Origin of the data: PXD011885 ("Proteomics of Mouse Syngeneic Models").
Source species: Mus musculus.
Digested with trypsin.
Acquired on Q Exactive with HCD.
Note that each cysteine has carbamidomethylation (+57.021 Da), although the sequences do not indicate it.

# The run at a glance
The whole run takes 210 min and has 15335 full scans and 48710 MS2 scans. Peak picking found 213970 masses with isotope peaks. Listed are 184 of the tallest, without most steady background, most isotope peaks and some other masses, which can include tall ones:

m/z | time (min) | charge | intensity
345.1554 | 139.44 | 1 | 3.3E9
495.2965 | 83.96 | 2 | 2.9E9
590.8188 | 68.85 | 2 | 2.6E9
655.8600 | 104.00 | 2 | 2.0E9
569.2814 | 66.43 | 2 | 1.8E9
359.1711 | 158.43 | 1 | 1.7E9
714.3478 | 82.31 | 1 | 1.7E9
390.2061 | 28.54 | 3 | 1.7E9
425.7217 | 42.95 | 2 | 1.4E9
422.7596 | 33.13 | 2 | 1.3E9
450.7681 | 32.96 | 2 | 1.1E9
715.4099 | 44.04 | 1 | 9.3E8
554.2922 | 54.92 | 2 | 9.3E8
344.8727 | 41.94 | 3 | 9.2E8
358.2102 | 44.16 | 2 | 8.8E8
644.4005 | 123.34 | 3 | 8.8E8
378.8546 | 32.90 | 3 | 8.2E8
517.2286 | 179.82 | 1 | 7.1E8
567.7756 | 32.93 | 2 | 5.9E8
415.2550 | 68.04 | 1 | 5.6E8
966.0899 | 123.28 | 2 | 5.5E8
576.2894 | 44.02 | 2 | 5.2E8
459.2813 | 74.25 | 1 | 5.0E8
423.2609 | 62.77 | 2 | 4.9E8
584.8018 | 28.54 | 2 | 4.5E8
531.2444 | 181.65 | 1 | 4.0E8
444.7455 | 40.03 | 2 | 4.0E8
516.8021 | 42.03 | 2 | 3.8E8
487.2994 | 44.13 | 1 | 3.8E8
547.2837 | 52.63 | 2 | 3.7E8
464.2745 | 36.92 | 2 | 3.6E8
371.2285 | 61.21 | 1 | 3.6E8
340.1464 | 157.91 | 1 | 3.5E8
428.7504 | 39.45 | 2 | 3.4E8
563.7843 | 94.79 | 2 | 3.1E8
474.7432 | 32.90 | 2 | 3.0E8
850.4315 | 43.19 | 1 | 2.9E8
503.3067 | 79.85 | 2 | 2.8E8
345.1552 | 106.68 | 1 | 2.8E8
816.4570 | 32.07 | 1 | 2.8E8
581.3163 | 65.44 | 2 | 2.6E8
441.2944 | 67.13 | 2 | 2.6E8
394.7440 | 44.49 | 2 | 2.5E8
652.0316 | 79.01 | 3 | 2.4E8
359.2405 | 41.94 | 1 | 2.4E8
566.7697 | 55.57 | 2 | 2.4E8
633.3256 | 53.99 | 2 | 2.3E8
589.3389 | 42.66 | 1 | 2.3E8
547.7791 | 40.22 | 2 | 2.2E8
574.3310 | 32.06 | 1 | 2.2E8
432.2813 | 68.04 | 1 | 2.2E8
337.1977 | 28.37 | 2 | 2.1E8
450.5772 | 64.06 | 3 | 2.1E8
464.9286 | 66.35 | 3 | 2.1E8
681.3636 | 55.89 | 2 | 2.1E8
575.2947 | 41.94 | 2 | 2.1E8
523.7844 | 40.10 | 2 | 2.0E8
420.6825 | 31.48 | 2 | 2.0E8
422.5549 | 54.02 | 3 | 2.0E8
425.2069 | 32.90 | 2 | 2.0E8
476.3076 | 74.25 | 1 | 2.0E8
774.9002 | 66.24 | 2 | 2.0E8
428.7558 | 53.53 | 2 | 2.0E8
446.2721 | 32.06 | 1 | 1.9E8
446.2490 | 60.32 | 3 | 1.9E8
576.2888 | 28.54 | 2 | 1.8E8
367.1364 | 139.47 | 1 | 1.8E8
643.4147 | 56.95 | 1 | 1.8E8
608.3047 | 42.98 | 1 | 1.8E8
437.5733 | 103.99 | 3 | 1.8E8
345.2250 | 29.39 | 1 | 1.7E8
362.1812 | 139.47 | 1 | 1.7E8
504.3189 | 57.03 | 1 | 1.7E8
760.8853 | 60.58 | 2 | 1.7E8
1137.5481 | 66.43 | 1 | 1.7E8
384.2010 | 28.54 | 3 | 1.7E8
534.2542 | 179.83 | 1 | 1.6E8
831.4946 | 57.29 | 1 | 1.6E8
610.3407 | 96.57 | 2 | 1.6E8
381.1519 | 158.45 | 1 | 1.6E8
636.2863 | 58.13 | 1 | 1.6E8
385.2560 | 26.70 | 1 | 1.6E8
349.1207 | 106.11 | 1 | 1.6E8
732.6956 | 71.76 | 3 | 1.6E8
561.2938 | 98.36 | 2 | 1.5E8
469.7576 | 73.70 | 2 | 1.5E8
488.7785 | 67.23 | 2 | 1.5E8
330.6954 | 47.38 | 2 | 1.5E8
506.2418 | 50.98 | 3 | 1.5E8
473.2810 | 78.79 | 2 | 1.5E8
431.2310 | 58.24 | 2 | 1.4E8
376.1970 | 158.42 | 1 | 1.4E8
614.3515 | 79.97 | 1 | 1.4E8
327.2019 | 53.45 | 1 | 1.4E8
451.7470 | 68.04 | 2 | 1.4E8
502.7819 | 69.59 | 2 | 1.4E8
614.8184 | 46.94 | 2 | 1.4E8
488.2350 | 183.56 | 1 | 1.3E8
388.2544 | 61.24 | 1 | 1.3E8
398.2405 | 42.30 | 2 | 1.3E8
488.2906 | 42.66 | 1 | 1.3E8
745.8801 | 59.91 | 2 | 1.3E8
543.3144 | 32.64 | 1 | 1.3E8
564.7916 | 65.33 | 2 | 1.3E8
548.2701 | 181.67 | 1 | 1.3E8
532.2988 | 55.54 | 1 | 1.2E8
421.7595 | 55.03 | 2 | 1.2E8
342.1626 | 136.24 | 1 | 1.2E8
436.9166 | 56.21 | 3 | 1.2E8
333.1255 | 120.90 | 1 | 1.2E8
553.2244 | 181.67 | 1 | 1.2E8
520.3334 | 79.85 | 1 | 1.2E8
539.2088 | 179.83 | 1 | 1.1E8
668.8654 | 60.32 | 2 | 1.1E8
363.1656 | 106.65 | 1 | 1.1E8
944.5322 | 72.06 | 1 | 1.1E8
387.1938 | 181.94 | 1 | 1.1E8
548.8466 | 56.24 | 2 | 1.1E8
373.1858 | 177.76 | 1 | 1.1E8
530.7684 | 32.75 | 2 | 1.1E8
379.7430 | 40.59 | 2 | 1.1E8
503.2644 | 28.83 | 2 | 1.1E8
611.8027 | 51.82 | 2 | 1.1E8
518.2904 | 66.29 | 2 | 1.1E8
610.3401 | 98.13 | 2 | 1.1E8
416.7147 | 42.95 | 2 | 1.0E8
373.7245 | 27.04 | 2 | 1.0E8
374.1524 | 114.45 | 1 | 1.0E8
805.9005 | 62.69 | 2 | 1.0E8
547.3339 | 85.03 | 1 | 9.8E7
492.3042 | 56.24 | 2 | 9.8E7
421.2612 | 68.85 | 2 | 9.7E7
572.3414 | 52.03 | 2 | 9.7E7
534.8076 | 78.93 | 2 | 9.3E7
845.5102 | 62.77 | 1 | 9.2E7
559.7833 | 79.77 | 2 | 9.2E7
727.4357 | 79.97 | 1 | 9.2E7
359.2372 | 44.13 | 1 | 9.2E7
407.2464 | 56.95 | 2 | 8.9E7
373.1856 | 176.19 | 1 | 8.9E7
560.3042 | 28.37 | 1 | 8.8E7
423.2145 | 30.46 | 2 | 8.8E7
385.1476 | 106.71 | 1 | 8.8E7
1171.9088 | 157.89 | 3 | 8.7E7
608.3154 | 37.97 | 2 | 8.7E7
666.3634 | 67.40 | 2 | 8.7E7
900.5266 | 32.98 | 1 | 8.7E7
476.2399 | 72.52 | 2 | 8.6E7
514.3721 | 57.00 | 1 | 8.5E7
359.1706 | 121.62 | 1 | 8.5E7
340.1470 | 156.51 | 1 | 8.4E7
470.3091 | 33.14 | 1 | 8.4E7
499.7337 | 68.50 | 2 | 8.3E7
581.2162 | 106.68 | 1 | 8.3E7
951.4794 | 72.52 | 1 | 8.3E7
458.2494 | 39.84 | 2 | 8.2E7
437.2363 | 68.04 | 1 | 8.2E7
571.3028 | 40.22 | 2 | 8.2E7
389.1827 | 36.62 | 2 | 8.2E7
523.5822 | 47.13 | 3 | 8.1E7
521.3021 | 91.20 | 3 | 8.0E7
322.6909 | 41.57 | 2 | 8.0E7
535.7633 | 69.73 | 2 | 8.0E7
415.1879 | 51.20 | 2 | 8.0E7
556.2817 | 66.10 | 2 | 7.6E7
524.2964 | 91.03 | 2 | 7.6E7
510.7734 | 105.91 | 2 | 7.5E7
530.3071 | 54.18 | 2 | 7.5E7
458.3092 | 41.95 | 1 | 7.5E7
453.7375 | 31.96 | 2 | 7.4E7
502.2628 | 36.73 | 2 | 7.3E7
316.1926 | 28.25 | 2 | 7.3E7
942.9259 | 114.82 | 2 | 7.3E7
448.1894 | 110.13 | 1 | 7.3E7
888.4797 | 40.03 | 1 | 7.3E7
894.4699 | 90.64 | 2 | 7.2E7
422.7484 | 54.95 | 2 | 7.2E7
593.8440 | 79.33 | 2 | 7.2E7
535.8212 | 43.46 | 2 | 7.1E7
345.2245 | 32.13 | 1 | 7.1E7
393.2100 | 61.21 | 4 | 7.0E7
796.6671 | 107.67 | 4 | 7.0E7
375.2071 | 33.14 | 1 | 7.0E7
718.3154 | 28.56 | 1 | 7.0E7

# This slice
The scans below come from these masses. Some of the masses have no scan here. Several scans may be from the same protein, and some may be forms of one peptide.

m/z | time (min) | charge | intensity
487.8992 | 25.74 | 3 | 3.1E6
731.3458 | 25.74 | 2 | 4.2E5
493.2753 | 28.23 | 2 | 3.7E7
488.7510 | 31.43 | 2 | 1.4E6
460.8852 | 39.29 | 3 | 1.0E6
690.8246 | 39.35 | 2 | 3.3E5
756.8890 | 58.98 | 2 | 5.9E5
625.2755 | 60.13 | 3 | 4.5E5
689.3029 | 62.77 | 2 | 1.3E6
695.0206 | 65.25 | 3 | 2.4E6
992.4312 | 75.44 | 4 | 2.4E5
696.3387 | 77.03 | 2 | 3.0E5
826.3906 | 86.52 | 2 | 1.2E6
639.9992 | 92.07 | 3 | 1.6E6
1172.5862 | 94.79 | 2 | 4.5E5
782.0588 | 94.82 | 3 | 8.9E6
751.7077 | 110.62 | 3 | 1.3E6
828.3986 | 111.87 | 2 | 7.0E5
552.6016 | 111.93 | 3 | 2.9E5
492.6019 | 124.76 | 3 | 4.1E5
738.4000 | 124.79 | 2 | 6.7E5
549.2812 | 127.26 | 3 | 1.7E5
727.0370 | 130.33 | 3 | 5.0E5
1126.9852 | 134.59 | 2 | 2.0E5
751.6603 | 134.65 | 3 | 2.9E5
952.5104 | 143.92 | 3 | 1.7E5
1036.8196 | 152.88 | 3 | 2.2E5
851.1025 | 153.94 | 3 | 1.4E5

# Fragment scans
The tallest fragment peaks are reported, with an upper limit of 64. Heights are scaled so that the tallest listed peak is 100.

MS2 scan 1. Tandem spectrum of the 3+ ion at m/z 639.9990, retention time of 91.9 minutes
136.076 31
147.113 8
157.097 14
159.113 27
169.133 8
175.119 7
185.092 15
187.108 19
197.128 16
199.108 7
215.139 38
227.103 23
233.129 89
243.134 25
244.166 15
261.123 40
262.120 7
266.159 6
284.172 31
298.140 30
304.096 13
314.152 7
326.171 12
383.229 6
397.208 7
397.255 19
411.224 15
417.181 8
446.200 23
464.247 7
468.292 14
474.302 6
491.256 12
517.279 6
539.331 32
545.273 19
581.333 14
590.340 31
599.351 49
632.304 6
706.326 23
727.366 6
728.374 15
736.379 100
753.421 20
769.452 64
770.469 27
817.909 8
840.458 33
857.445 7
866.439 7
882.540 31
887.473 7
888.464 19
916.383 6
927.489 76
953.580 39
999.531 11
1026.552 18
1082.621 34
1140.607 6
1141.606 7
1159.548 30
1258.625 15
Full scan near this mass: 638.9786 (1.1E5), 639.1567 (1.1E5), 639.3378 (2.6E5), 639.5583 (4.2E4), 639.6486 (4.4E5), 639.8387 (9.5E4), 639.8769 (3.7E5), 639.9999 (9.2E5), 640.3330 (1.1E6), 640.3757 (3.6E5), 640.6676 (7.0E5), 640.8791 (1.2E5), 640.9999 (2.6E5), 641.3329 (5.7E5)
What each peak is: [(736.38, "y14 2+"), (927.49, "y9"), (840.46, "y8"), (539.33, "y5"), (136.08, "imm(Y)"), (284.17, "y2"), (159.11, "a2"), (446.20, "PSFN internal"), (753.42, "y7"), (397.26, "y3"), (187.11, "b2"), (545.27, "PSFNV internal"), (1026.55, "y10"), (468.29, "y4"), (147.11, "y1"), (817.91, "y15 2+"), (1141.61, "y11 M+1"), (464.25, "y9 2+"), (857.45, "y16-H2O 2+"), (866.44, "y16 2+"), (727.37, "y14-H2O 2+"), (1140.61, "y11"), (632.30, "PSFNVS internal"), (266.16, "y2-H2O")]
Proposed sequence: VSPYPSFNVSSDVAALHK, 0.99

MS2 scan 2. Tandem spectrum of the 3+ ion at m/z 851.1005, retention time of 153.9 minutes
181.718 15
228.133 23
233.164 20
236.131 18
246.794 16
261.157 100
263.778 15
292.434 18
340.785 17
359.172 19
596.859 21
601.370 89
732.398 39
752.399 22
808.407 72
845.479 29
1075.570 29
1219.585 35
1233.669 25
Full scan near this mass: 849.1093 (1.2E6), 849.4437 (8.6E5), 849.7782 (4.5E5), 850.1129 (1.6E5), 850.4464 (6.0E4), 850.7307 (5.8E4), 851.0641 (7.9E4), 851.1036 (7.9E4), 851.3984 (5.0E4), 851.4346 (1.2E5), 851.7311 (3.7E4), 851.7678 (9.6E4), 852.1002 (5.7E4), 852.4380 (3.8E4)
What each peak is: [(261.16, "b2"), (601.37, "b5"), (732.40, "y6"), (1219.59, "y22 2+"), (1075.57, "y9"), (845.48, "y7"), (228.13, "VQ internal"), (233.16, "a2"), (359.17, "LMN internal")]
Proposed sequence: LFVQLAGDDMEVSATELMNILNK, 0.90

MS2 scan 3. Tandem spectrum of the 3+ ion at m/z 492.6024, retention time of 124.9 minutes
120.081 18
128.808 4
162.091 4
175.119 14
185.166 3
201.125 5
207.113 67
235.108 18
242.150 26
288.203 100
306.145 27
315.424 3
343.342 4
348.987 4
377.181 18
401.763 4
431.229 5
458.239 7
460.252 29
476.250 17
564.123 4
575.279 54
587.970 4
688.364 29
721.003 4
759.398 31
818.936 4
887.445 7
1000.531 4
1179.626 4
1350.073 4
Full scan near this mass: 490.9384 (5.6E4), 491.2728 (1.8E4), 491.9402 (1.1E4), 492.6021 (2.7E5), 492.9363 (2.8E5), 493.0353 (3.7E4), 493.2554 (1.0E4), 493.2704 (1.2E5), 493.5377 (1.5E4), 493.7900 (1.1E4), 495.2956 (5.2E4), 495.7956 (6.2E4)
What each peak is: [(288.20, "y2"), (207.11, "a2"), (575.28, "y5"), (759.40, "y7"), (460.25, "y4"), (688.36, "y6"), (306.15, "b3"), (242.15, "IQ internal"), (377.18, "b4"), (235.11, "b2"), (120.08, "imm(F)"), (476.25, "b5"), (175.12, "y1"), (458.24, "b5-H2O")]
Proposed sequence: SFAAVIQALDGDIR, 0.99

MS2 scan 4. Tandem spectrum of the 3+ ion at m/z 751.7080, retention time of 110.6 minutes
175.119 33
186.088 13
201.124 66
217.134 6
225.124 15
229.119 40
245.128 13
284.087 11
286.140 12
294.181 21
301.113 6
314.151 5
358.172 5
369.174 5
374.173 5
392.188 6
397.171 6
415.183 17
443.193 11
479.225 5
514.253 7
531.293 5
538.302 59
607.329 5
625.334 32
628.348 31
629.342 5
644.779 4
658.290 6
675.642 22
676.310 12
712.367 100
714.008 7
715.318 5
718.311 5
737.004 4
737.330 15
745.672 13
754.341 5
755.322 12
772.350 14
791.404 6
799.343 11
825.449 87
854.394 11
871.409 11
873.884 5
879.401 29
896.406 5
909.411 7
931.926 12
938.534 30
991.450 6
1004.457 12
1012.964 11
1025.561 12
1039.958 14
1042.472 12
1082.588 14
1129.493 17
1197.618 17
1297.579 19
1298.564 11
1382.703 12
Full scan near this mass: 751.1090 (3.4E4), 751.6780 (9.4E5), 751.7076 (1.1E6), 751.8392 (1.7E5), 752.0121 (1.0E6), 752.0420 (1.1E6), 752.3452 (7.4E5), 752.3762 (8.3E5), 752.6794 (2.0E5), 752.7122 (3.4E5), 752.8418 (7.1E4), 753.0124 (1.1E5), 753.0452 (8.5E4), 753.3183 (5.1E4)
What each peak is: [(712.37, "y6"), (825.45, "y7"), (201.12, "a2"), (538.30, "y4"), (229.12, "b2"), (625.33, "y5"), (938.53, "y8"), (294.18, "y2"), (1297.58, "b14-H2O"), (415.18, "b4"), (1197.62, "y11"), (1082.59, "y10"), (772.35, "b8"), (245.13, "PF internal"), (186.09, "GQ internal"), (1025.56, "y9"), (1382.70, "y13"), (286.14, "b3"), (755.32, "b8-NH3"), (1298.56, "b14-NH3"), (871.41, "b9"), (854.39, "b9-NH3"), (514.25, "b5"), (301.11, "GQD internal"), (397.17, "b4-H2O"), (217.13, "PF-CO internal"), (715.32, "b7"), (607.33, "y5-H2O"), (358.17, "VNSG internal"), (754.34, "b8-H2O")]
Proposed sequence: VEGEVNSGVGQDGSLLSSPFFK, 0.99

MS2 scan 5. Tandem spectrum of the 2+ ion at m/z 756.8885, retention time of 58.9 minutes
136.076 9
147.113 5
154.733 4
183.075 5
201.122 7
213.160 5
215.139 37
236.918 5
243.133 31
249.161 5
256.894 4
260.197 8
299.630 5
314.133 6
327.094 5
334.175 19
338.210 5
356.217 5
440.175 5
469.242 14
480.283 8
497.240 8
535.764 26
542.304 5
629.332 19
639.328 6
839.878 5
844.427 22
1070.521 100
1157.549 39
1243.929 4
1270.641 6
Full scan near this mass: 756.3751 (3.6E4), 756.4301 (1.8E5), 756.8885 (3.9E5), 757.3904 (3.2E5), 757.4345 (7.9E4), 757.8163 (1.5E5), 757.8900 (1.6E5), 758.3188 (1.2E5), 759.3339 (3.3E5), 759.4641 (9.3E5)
What each peak is: [(1070.52, "y10"), (1157.55, "y11"), (215.14, "a2"), (243.13, "b2"), (535.76, "y10 2+"), (844.43, "y8"), (629.33, "y6"), (201.12, "LS internal"), (1270.64, "y12"), (314.13, "SPE internal"), (542.30, "y5"), (356.22, "b3"), (338.21, "b3-H2O")]
Proposed sequence: EILSPESQSPNGVR, 0.90

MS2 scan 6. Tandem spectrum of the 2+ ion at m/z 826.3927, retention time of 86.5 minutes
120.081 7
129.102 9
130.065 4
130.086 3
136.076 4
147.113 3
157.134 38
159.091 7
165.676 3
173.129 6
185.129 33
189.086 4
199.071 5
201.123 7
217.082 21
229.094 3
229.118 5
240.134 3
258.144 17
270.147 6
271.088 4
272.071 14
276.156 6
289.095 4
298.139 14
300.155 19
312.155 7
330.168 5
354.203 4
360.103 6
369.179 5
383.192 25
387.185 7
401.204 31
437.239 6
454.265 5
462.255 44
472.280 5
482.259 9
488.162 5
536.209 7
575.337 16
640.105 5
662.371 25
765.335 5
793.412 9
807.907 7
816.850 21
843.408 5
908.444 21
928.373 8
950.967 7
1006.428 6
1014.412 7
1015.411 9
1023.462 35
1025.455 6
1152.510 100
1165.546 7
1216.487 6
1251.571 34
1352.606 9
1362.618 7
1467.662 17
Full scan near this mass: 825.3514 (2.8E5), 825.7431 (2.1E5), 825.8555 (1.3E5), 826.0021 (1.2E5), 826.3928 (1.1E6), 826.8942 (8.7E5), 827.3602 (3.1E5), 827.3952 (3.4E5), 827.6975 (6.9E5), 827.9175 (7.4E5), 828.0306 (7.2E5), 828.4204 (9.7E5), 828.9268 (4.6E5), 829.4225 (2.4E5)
What each peak is: [(1152.51, "y10"), (462.26, "y4"), (157.13, "a2"), (1023.46, "y9"), (1251.57, "y11"), (185.13, "b2"), (401.20, "b4"), (383.19, "b4-H2O"), (662.37, "y6"), (908.44, "y8"), (217.08, "DT internal"), (300.16, "b3"), (1467.66, "y13"), (258.14, "y2-H2O"), (575.34, "y5"), (482.26, "b5-H2O"), (793.41, "y7"), (129.10, "y1-H2O"), (312.16, "LDT-H2O internal"), (201.12, "TV internal"), (276.16, "y2"), (360.10, "EDD internal"), (173.13, "TV-CO internal"), (1006.43, "y9-NH3"), (330.17, "LDT internal"), (199.07, "DT-H2O internal"), (229.12, "LD internal"), (189.09, "DT-CO internal"), (147.11, "y1"), (130.09, "y1-NH3")]
Proposed sequence: ALDTVEDDMSISVEK, 0.99

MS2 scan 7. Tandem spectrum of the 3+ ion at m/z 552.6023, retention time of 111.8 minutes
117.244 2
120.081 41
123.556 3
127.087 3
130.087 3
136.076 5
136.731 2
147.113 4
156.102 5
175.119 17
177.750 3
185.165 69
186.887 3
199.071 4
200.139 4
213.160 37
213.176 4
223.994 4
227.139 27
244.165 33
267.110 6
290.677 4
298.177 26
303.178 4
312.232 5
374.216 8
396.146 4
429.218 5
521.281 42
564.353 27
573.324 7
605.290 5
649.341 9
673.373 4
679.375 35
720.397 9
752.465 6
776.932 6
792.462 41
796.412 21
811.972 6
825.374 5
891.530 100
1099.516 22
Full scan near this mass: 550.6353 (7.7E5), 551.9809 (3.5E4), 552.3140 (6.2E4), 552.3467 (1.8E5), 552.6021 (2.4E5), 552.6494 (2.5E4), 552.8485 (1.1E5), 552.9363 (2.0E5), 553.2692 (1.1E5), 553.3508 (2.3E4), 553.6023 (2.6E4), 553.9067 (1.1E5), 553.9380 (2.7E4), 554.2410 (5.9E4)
What each peak is: [(521.28, "y4"), (120.08, "imm(F)"), (227.14, "b2"), (298.18, "b3"), (1099.52, "y9"), (796.41, "y6"), (175.12, "y1"), (649.34, "y5"), (374.22, "y3"), (605.29, "y10-H2O 2+"), (429.22, "b4"), (303.18, "y2")]
Proposed sequence: [+42.0106]-ALAMQSSEFQFAQR, 0.99

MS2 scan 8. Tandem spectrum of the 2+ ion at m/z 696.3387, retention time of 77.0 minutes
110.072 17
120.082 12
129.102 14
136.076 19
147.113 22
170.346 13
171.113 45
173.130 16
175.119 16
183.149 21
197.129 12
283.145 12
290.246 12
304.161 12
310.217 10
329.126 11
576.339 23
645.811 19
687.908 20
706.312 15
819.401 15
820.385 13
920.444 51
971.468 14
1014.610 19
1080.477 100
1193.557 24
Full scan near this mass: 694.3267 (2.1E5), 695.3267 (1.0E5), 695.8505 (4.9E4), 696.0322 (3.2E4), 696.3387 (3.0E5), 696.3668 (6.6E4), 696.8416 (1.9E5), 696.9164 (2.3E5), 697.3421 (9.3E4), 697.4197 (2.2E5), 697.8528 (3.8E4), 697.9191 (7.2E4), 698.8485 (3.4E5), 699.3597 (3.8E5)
What each peak is: [(1080.48, "y8"), (920.44, "y7"), (171.11, "a2"), (1193.56, "y9"), (645.81, "y10 2+"), (175.12, "y1"), (706.31, "y5"), (819.40, "y6"), (304.16, "y2")]
Proposed sequence: TPLCTLCLEER, 0.99

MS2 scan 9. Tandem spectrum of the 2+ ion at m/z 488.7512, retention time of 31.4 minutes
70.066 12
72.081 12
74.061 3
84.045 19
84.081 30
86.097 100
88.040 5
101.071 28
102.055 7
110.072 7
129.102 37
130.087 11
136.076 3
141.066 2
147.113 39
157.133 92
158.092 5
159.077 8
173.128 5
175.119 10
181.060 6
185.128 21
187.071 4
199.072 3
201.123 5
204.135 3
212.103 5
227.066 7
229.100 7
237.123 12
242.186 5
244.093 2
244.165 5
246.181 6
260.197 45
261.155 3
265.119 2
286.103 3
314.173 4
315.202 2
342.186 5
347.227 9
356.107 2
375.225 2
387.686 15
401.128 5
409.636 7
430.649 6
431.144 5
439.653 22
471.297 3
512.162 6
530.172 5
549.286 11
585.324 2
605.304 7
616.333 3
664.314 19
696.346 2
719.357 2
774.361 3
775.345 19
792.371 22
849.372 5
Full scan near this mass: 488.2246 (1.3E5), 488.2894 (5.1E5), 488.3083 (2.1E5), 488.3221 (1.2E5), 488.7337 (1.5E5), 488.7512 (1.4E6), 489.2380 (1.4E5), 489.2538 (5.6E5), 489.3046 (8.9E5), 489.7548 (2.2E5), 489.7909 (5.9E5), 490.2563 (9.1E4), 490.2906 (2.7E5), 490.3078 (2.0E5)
What each peak is: [(86.10, "imm(L/I)"), (157.13, "a2"), (147.11, "y1"), (129.10, "y1-H2O"), (84.08, "imm(K-NH3)"), (101.07, "imm(Q)"), (792.37, "y7"), (185.13, "b2"), (775.35, "y7-NH3"), (84.05, "imm(Q-NH3)"), (664.31, "y6"), (387.69, "y7-H2O 2+"), (72.08, "imm(V)"), (130.09, "y1-NH3"), (549.29, "y5"), (347.23, "y3"), (246.18, "y2"), (88.04, "imm(D)"), (201.12, "TV internal"), (173.13, "TV-CO internal"), (774.36, "y7-H2O"), (74.06, "imm(T)"), (244.09, "QD internal")]
Proposed sequence: ALQDSDTVK, 0.99

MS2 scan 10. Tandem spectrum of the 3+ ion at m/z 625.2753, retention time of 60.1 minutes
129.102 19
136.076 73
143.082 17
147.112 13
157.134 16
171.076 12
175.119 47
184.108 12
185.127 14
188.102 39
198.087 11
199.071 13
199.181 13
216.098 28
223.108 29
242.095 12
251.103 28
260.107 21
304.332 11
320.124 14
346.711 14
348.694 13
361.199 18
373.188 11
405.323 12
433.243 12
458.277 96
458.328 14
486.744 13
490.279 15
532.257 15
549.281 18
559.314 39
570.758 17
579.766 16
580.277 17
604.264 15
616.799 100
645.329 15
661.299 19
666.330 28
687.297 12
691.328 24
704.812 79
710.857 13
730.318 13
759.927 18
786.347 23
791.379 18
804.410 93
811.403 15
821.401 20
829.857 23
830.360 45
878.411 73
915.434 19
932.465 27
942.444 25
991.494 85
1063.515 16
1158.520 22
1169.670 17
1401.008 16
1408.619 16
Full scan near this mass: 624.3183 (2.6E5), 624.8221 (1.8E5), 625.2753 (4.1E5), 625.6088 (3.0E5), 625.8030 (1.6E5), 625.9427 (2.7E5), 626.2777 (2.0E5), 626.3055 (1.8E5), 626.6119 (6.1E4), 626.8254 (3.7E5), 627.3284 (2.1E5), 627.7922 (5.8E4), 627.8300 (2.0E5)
What each peak is: [(458.28, "y4"), (704.81, "y12 2+"), (136.08, "imm(Y)"), (175.12, "y1"), (830.36, "y14 2+ M+1"), (188.10, "a2"), (559.31, "y5"), (216.10, "b2"), (942.44, "y8"), (829.86, "y14 2+"), (786.35, "y13 2+"), (1158.52, "y10"), (661.30, "y11 2+"), (570.76, "y10-H2O 2+"), (1408.62, "y12"), (579.77, "y10 2+"), (811.40, "y7"), (199.07, "b2-NH3"), (348.69, "y6 2+"), (198.09, "b2-H2O")]
Proposed sequence: NTSYSYSEMDHTPVSR, 0.99
Likely co-fragmented peptide: QMLSNQTSWR (2+), giving b2 260.11, y2 361.20, b3 373.19, y4 549.28, y6 791.38, y7 878.41, y8 991.49

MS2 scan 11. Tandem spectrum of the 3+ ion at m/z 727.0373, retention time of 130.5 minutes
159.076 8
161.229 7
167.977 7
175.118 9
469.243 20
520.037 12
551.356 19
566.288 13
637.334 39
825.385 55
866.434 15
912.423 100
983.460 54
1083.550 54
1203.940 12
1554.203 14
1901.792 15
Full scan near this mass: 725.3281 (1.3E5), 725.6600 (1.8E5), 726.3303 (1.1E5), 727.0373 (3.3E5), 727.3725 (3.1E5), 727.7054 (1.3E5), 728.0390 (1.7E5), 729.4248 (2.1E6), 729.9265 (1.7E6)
What each peak is: [(912.42, "y8"), (825.39, "y7"), (983.46, "y9"), (1083.55, "b10"), (637.33, "y5"), (551.36, "b5"), (866.43, "b8-H2O"), (566.29, "y4"), (175.12, "y1"), (159.08, "SA internal")]
Proposed sequence: LPQLVDMSAQIASGMAYVER, 0.90

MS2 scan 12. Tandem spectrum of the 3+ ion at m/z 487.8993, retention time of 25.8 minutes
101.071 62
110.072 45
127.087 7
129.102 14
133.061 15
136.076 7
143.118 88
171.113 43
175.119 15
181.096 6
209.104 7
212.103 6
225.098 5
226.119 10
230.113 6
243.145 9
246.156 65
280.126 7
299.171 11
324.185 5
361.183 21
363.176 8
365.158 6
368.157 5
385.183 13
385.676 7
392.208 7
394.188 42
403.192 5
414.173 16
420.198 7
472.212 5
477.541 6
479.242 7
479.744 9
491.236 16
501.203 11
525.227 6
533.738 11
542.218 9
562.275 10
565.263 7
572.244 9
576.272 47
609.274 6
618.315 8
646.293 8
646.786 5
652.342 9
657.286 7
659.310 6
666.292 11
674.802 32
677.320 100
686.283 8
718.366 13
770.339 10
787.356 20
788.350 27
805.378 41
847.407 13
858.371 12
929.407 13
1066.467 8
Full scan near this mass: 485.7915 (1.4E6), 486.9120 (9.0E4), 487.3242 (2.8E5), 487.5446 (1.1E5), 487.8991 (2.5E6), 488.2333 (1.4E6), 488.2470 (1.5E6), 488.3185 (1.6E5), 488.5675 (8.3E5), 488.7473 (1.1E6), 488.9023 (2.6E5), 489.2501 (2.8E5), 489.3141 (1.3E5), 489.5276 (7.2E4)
What each peak is: [(143.12, "a2"), (101.07, "imm(Q)"), (110.07, "imm(H)"), (171.11, "b2"), (674.80, "y14 2+"), (414.17, "y4"), (133.06, "y1"), (929.41, "y10"), (858.37, "y9"), (666.29, "y14-NH3 2+"), (501.20, "y5"), (533.74, "y11 2+"), (572.24, "y6"), (646.29, "y13 2+"), (1066.47, "y11"), (686.28, "y7"), (363.18, "PQH internal"), (420.20, "GPQH internal"), (525.23, "y11-NH3 2+")]
Proposed sequence: IGPQHAATNASHGSN, 0.99

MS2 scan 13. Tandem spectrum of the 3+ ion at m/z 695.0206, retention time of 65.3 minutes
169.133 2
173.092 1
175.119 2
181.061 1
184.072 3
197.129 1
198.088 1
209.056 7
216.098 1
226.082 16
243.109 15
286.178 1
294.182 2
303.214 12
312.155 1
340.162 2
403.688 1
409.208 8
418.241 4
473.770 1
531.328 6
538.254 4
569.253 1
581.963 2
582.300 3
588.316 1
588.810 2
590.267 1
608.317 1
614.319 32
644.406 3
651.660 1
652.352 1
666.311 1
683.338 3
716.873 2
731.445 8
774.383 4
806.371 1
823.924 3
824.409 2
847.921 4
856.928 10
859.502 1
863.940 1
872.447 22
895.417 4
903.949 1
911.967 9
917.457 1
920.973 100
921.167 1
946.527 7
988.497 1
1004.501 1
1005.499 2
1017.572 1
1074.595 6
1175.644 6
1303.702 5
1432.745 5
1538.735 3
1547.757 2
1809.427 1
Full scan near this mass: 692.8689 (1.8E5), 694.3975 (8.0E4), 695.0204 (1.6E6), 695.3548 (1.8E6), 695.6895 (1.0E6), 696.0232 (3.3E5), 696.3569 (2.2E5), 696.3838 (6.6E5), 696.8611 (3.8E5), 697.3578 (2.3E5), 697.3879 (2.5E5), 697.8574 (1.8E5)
What each peak is: [(920.97, "y18 2+"), (614.32, "y18 3+"), (872.45, "y17 2+"), (226.08, "b2-NH3"), (243.11, "b2"), (303.21, "y2"), (911.97, "y18-H2O 2+"), (409.21, "PPVD internal"), (731.45, "y6"), (946.53, "y8"), (531.33, "y4"), (1175.64, "y11"), (1074.60, "y10"), (1432.75, "y14"), (1303.70, "y13"), (774.38, "y15 2+"), (418.24, "y3"), (538.25, "PPVDE internal"), (644.41, "y5"), (582.30, "y17 3+ M+1"), (823.92, "y16 2+"), (581.96, "y17 3+"), (1547.76, "y15"), (716.87, "y14 2+"), (169.13, "PV-CO internal"), (340.16, "b3"), (294.18, "PPV internal"), (652.35, "y13 2+"), (312.16, "PVD internal"), (859.50, "y7"), (1017.57, "y9"), (863.94, "y17-NH3 2+"), (473.77, "y8 2+"), (197.13, "PV internal"), (173.09, "AT internal"), (198.09, "SQ-H2O internal"), (216.10, "SQ internal"), (569.25, "PVDEGA internal"), (588.32, "y11 2+")]
Proposed sequence: NQPPVDEGATGASQSLLDRK, 0.99

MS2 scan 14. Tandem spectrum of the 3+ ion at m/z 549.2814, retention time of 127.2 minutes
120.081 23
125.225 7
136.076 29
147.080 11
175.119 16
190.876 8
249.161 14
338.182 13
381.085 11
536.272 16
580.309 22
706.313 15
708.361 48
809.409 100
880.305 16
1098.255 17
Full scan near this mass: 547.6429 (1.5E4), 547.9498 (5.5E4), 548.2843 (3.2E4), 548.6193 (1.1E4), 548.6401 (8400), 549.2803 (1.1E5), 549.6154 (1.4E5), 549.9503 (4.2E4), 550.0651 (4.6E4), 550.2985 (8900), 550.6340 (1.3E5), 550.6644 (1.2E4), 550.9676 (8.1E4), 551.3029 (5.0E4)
What each peak is: [(809.41, "y6"), (708.36, "y5"), (136.08, "imm(Y)"), (120.08, "imm(F)"), (580.31, "y4"), (175.12, "y1"), (706.31, "b6-H2O"), (338.18, "y2")]
Proposed sequence: EGFINYLTQELYR, 0.90

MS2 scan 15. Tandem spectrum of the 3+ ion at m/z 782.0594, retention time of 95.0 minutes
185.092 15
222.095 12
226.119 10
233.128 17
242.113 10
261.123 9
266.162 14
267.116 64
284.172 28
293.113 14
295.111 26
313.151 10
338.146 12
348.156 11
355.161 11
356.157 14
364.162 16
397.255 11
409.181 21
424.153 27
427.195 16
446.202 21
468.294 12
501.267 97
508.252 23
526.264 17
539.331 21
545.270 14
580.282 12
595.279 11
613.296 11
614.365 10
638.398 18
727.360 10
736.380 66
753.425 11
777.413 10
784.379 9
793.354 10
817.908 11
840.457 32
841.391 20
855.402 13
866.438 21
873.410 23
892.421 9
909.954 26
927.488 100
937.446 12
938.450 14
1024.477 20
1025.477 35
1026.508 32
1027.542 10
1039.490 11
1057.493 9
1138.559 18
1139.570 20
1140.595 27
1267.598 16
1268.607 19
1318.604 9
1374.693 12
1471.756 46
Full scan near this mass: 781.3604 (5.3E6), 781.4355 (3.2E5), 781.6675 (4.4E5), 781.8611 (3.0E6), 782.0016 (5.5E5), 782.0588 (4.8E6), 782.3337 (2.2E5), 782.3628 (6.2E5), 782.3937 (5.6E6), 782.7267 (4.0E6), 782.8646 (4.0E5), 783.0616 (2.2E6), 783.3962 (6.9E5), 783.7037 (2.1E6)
Against scan 1, this peptide measures about 426.18 Da heavier. Shared peaks include scan 1's y5, y7, y8, y9, y11, y14 2+, y15 2+ and y16 2+. Shifted by that mass: that scan's b2 to 613.30 (b8 here).
What each peak is: [(927.49, "y9"), (736.38, "y14 2+"), (1471.76, "y14"), (840.46, "y8"), (284.17, "y2"), (1140.60, "y11"), (909.95, "y17 2+"), (873.41, "b10"), (508.25, "b7-H2O"), (866.44, "y16 2+"), (446.20, "PSFN internal"), (409.18, "b6-H2O"), (539.33, "y5"), (638.40, "y6"), (233.13, "PY-CO internal"), (526.26, "b7"), (427.20, "b6"), (185.09, "SP internal"), (266.16, "y2-H2O"), (356.16, "b5"), (545.27, "PSFNV internal"), (855.40, "b10-H2O"), (1374.69, "y13"), (468.29, "y4"), (338.15, "b5-H2O"), (613.30, "b8"), (348.16, "SPY internal"), (753.43, "y7"), (595.28, "b8-H2O"), (1039.49, "b12-H2O"), (397.26, "y3"), (817.91, "y15 2+"), (313.15, "PGSA internal"), (242.11, "PGS internal"), (261.12, "PY internal"), (1318.60, "b14"), (1057.49, "b12")]
Proposed sequence: GGPGSAVSPYPSFNVSSDVAALHK, 0.99
Likely co-fragmented peptide: MYELSCYLPQEK (2+), giving b2 295.11, b3 424.15, y4 501.27, y6 777.41, y7 937.45, y8 1024.48

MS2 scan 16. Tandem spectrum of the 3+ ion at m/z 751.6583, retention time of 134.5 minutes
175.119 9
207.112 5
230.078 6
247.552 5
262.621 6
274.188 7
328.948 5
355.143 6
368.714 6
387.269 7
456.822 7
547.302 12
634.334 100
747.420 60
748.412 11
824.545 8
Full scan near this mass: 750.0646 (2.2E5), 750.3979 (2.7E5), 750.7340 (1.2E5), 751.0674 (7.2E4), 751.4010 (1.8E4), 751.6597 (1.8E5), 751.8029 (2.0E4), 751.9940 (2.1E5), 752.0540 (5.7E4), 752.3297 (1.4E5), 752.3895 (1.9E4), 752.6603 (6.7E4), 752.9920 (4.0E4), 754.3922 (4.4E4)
What each peak is: [(634.33, "y5"), (747.42, "y6"), (547.30, "y4"), (175.12, "y1"), (274.19, "y2"), (387.27, "y3"), (230.08, "DN internal"), (207.11, "a2")]
Proposed sequence: YADESGNMDFDNFISCLVR, 0.90

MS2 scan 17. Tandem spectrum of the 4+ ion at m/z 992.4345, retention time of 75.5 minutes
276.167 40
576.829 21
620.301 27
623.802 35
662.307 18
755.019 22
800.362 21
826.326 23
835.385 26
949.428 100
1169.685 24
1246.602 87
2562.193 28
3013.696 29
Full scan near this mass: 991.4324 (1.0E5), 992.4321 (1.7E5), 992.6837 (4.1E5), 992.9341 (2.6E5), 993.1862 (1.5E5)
What each peak is: [(949.43, "y8"), (1246.60, "y11"), (276.17, "y2"), (623.80, "y11 2+"), (620.30, "y5"), (835.39, "y7")]
Proposed sequence: SQNTNMSDSGCRDPVGDSQNVLENDPSINSQTQDTR, 0.60

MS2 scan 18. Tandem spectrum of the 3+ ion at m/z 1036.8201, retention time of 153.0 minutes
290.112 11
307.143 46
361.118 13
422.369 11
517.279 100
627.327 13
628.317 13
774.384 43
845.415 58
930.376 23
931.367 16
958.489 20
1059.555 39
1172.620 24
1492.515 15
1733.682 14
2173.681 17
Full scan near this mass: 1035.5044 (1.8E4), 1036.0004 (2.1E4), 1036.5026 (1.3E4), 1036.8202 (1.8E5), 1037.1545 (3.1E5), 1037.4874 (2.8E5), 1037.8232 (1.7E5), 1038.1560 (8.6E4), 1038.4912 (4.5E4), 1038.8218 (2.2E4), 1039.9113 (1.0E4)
What each peak is: [(517.28, "y4"), (845.42, "y7"), (307.14, "y2"), (774.38, "y6"), (1059.56, "y9"), (1172.62, "y10"), (930.38, "b8"), (958.49, "y8"), (1733.68, "b15-NH3"), (628.32, "y5-NH3"), (361.12, "EAC internal"), (290.11, "y2-NH3")]
Proposed sequence: TQDQDENVALEACEFWLTLAEQPICK, 0.90

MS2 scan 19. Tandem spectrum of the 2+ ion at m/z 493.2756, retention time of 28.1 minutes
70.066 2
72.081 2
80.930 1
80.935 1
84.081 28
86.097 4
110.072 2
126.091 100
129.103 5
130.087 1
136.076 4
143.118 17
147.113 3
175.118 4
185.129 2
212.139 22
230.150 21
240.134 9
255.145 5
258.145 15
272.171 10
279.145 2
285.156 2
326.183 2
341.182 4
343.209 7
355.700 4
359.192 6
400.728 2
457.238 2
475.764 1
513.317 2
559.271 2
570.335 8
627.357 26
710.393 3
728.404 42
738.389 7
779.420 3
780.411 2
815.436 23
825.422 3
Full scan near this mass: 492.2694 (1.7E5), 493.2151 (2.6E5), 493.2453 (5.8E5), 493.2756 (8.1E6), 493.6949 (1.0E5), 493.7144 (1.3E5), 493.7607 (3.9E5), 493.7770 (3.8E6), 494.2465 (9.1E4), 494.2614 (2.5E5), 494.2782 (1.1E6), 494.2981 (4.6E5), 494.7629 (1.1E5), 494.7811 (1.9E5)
What each peak is: [(728.40, "y6"), (627.36, "b6"), (230.15, "a3"), (258.15, "b3"), (240.13, "b3-H2O"), (86.10, "imm(L/I)"), (175.12, "y1"), (355.70, "y6-H2O 2+"), (710.39, "y6-H2O"), (70.07, "imm(P)")]
Proposed sequence: GSIQIQPSR, 0.65 or GSIQIQSPR, 0.15

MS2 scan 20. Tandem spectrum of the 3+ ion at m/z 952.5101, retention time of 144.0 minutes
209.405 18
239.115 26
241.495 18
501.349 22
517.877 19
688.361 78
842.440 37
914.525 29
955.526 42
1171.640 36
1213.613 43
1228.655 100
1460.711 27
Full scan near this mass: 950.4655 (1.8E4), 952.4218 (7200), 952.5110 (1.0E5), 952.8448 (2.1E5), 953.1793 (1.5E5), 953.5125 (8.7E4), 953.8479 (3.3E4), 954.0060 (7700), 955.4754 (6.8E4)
What each peak is: [(1228.66, "y12"), (688.36, "y6"), (1213.61, "b10"), (955.53, "b8"), (842.44, "b7"), (1171.64, "y11"), (914.53, "y8"), (239.12, "b2")]
Proposed sequence: THLIDVYLEELTTVGGAELLADQNLK, 0.90

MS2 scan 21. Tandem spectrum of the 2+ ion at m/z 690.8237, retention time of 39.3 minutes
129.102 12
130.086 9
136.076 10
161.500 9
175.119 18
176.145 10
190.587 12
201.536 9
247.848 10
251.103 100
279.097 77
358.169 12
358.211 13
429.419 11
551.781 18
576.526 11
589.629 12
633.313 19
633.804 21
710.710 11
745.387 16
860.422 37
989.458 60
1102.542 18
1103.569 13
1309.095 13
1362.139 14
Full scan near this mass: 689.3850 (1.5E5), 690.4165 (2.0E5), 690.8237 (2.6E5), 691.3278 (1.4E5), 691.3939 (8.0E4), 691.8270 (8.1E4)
What each peak is: [(251.10, "a2"), (279.10, "b2"), (989.46, "y8"), (860.42, "y7"), (633.31, "y10 2+"), (1102.54, "y9"), (551.78, "y9 2+"), (745.39, "y6"), (129.10, "y1-H2O"), (136.08, "imm(Y)"), (130.09, "y1-NH3")]
Proposed sequence: DYLEDQQEGRK, 0.99

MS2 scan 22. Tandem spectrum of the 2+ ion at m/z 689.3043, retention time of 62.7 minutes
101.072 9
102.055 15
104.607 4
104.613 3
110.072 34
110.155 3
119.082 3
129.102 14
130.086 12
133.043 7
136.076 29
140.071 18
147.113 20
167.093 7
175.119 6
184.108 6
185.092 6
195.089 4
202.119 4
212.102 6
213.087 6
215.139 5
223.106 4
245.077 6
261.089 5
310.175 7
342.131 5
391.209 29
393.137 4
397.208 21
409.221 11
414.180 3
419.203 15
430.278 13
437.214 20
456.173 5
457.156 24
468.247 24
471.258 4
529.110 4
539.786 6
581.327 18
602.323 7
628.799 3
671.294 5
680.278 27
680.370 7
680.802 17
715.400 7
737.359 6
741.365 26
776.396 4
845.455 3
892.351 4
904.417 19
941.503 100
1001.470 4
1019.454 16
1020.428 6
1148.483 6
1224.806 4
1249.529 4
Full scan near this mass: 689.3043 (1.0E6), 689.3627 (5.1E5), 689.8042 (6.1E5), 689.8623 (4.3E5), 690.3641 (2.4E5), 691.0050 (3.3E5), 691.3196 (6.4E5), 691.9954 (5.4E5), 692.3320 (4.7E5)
What each peak is: [(136.08, "imm(Y)"), (741.37, "y6"), (468.25, "y4"), (457.16, "b4-NH3"), (397.21, "y3"), (147.11, "y1"), (904.42, "y7"), (581.33, "y5"), (680.80, "prec-NH3 2+"), (1019.45, "y8"), (102.06, "imm(E)"), (129.10, "y1-H2O"), (130.09, "y1-NH3"), (101.07, "a1"), (133.04, "imm(C(cam))"), (310.18, "y2"), (212.10, "b2-H2O"), (1148.48, "y9"), (213.09, "b2-NH3"), (456.17, "b4-H2O"), (342.13, "b3-NH3"), (1249.53, "y10"), (892.35, "b7-H2O"), (202.12, "a2")]
Proposed sequence: QTEDYCLASYK, 0.99

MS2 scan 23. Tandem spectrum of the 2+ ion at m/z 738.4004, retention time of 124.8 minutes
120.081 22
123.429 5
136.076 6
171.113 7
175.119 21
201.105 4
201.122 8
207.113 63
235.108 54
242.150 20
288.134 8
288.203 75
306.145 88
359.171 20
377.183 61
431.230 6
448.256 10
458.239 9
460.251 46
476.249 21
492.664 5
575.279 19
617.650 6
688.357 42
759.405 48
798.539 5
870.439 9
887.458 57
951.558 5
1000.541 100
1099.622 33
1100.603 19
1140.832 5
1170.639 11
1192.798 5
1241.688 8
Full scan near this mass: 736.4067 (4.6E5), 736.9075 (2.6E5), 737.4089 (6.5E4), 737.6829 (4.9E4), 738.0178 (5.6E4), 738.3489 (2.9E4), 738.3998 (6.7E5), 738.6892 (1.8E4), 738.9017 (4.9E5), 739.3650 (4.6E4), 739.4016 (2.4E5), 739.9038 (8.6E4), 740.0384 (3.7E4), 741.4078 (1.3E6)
The same neutral mass as scan 3, at another charge and at about the same time. The peaks in common include scan 3's b4, b5, y1, y2, y4, y5, y6 and y7.
What each peak is: [(1000.54, "y9"), (306.15, "b3"), (288.20, "y2"), (207.11, "a2"), (377.18, "b4"), (887.46, "y8"), (235.11, "b2"), (759.41, "y7"), (460.25, "y4"), (688.36, "y6"), (1099.62, "y10"), (120.08, "imm(F)"), (175.12, "y1"), (476.25, "b5"), (359.17, "b4-H2O"), (242.15, "IQ internal"), (575.28, "y5"), (1170.64, "y11"), (448.26, "a5"), (458.24, "b5-H2O"), (870.44, "y8-NH3"), (288.13, "b3-H2O"), (1241.69, "y12"), (171.11, "AV internal")]
Proposed sequence: SFAAVIQALDGDIR, 0.99

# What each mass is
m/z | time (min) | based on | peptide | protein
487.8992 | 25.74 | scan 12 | IGPQHAATNASHGSN | Rab2a
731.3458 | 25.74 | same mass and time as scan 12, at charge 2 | IGPQHAATNASHGSN | Rab2a
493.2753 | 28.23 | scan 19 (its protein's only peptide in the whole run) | GSIQIQPSR (uncertain) | Trim62, if the peptide is right (rests on one peptide)
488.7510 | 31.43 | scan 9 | ALQDSDTVK | Tor1aip2
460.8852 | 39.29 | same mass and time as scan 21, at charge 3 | DYLEDQQEGRK | Fdft1
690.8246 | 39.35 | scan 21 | DYLEDQQEGRK | Fdft1
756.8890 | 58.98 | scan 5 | EILSPESQSPNGVR | Rrp1b
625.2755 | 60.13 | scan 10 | NTSYSYSEMDHTPVSR | Senp7
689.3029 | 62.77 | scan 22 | QTEDYCLASYK | Spint1
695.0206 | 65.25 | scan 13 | NQPPVDEGATGASQSLLDRK | Sdc1
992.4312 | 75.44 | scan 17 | SQNTNMSDSGCRDPVGDSQNVLENDPSINSQTQDTR (uncertain) | Tor1aip2, if the peptide is right
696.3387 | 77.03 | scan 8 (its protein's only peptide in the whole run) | TPLCTLCLEER | Pex10 (rests on one peptide)
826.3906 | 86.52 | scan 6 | ALDTVEDDMSISVEK | Fdft1
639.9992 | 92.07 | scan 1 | VSPYPSFNVSSDVAALHK | Anxa1
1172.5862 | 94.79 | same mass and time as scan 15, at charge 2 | GGPGSAVSPYPSFNVSSDVAALHK | Anxa1
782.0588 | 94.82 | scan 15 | GGPGSAVSPYPSFNVSSDVAALHK | Anxa1
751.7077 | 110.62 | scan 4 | VEGEVNSGVGQDGSLLSSPFFK | Predicted gene, 58354 (A0AAQ4VMW9)
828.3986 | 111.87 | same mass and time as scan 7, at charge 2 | [+42.0106]-ALAMQSSEFQFAQR | Rrp1b
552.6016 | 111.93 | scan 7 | [+42.0106]-ALAMQSSEFQFAQR | Rrp1b
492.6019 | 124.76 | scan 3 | SFAAVIQALDGDIR | Fdft1
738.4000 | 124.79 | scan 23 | SFAAVIQALDGDIR | Fdft1
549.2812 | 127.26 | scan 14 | EGFINYLTQELYR | Spint1
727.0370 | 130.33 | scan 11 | LPQLVDMSAQIASGMAYVER | Src
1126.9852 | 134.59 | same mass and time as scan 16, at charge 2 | YADESGNMDFDNFISCLVR | Capns1
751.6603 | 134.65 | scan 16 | YADESGNMDFDNFISCLVR | Capns1
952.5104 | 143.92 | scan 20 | THLIDVYLEELTTVGGAELLADQNLK | Rrp1b
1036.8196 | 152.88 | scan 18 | TQDQDENVALEACEFWLTLAEQPICK | Tnpo1
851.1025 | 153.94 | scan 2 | LFVQLAGDDMEVSATELMNILNK | Capns1

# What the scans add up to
- Scans 1 and 15: 2 peptides of Annexin A1 (Anxa1, P10107). These scans cover residues 30-53 of its 346 residues.
- Scans 2 and 16: 2 peptides of Calpain small subunit 1 (Capns1, O88456). These scans cover residues 104-126 and 217-235 of its 268 residues.
- Scans 3, 6, 21 and 23: 3 peptides of Squalene synthase (Fdft1, P53798). These scans cover residues 53-66, 78-92 and 219-229 of its 416 residues.
- Scans 5, 7 and 20: 3 peptides of Ribosomal RNA processing protein 1 homolog B (Rrp1b, Q91YK2). These scans cover residues 2-15 and 152-191 of its 724 residues.
- Scans 14 and 22: 2 peptides of Kunitz-type protease inhibitor 1 (Spint1, Q9R097). These scans cover residues 129-141 and 239-249 of its 507 residues.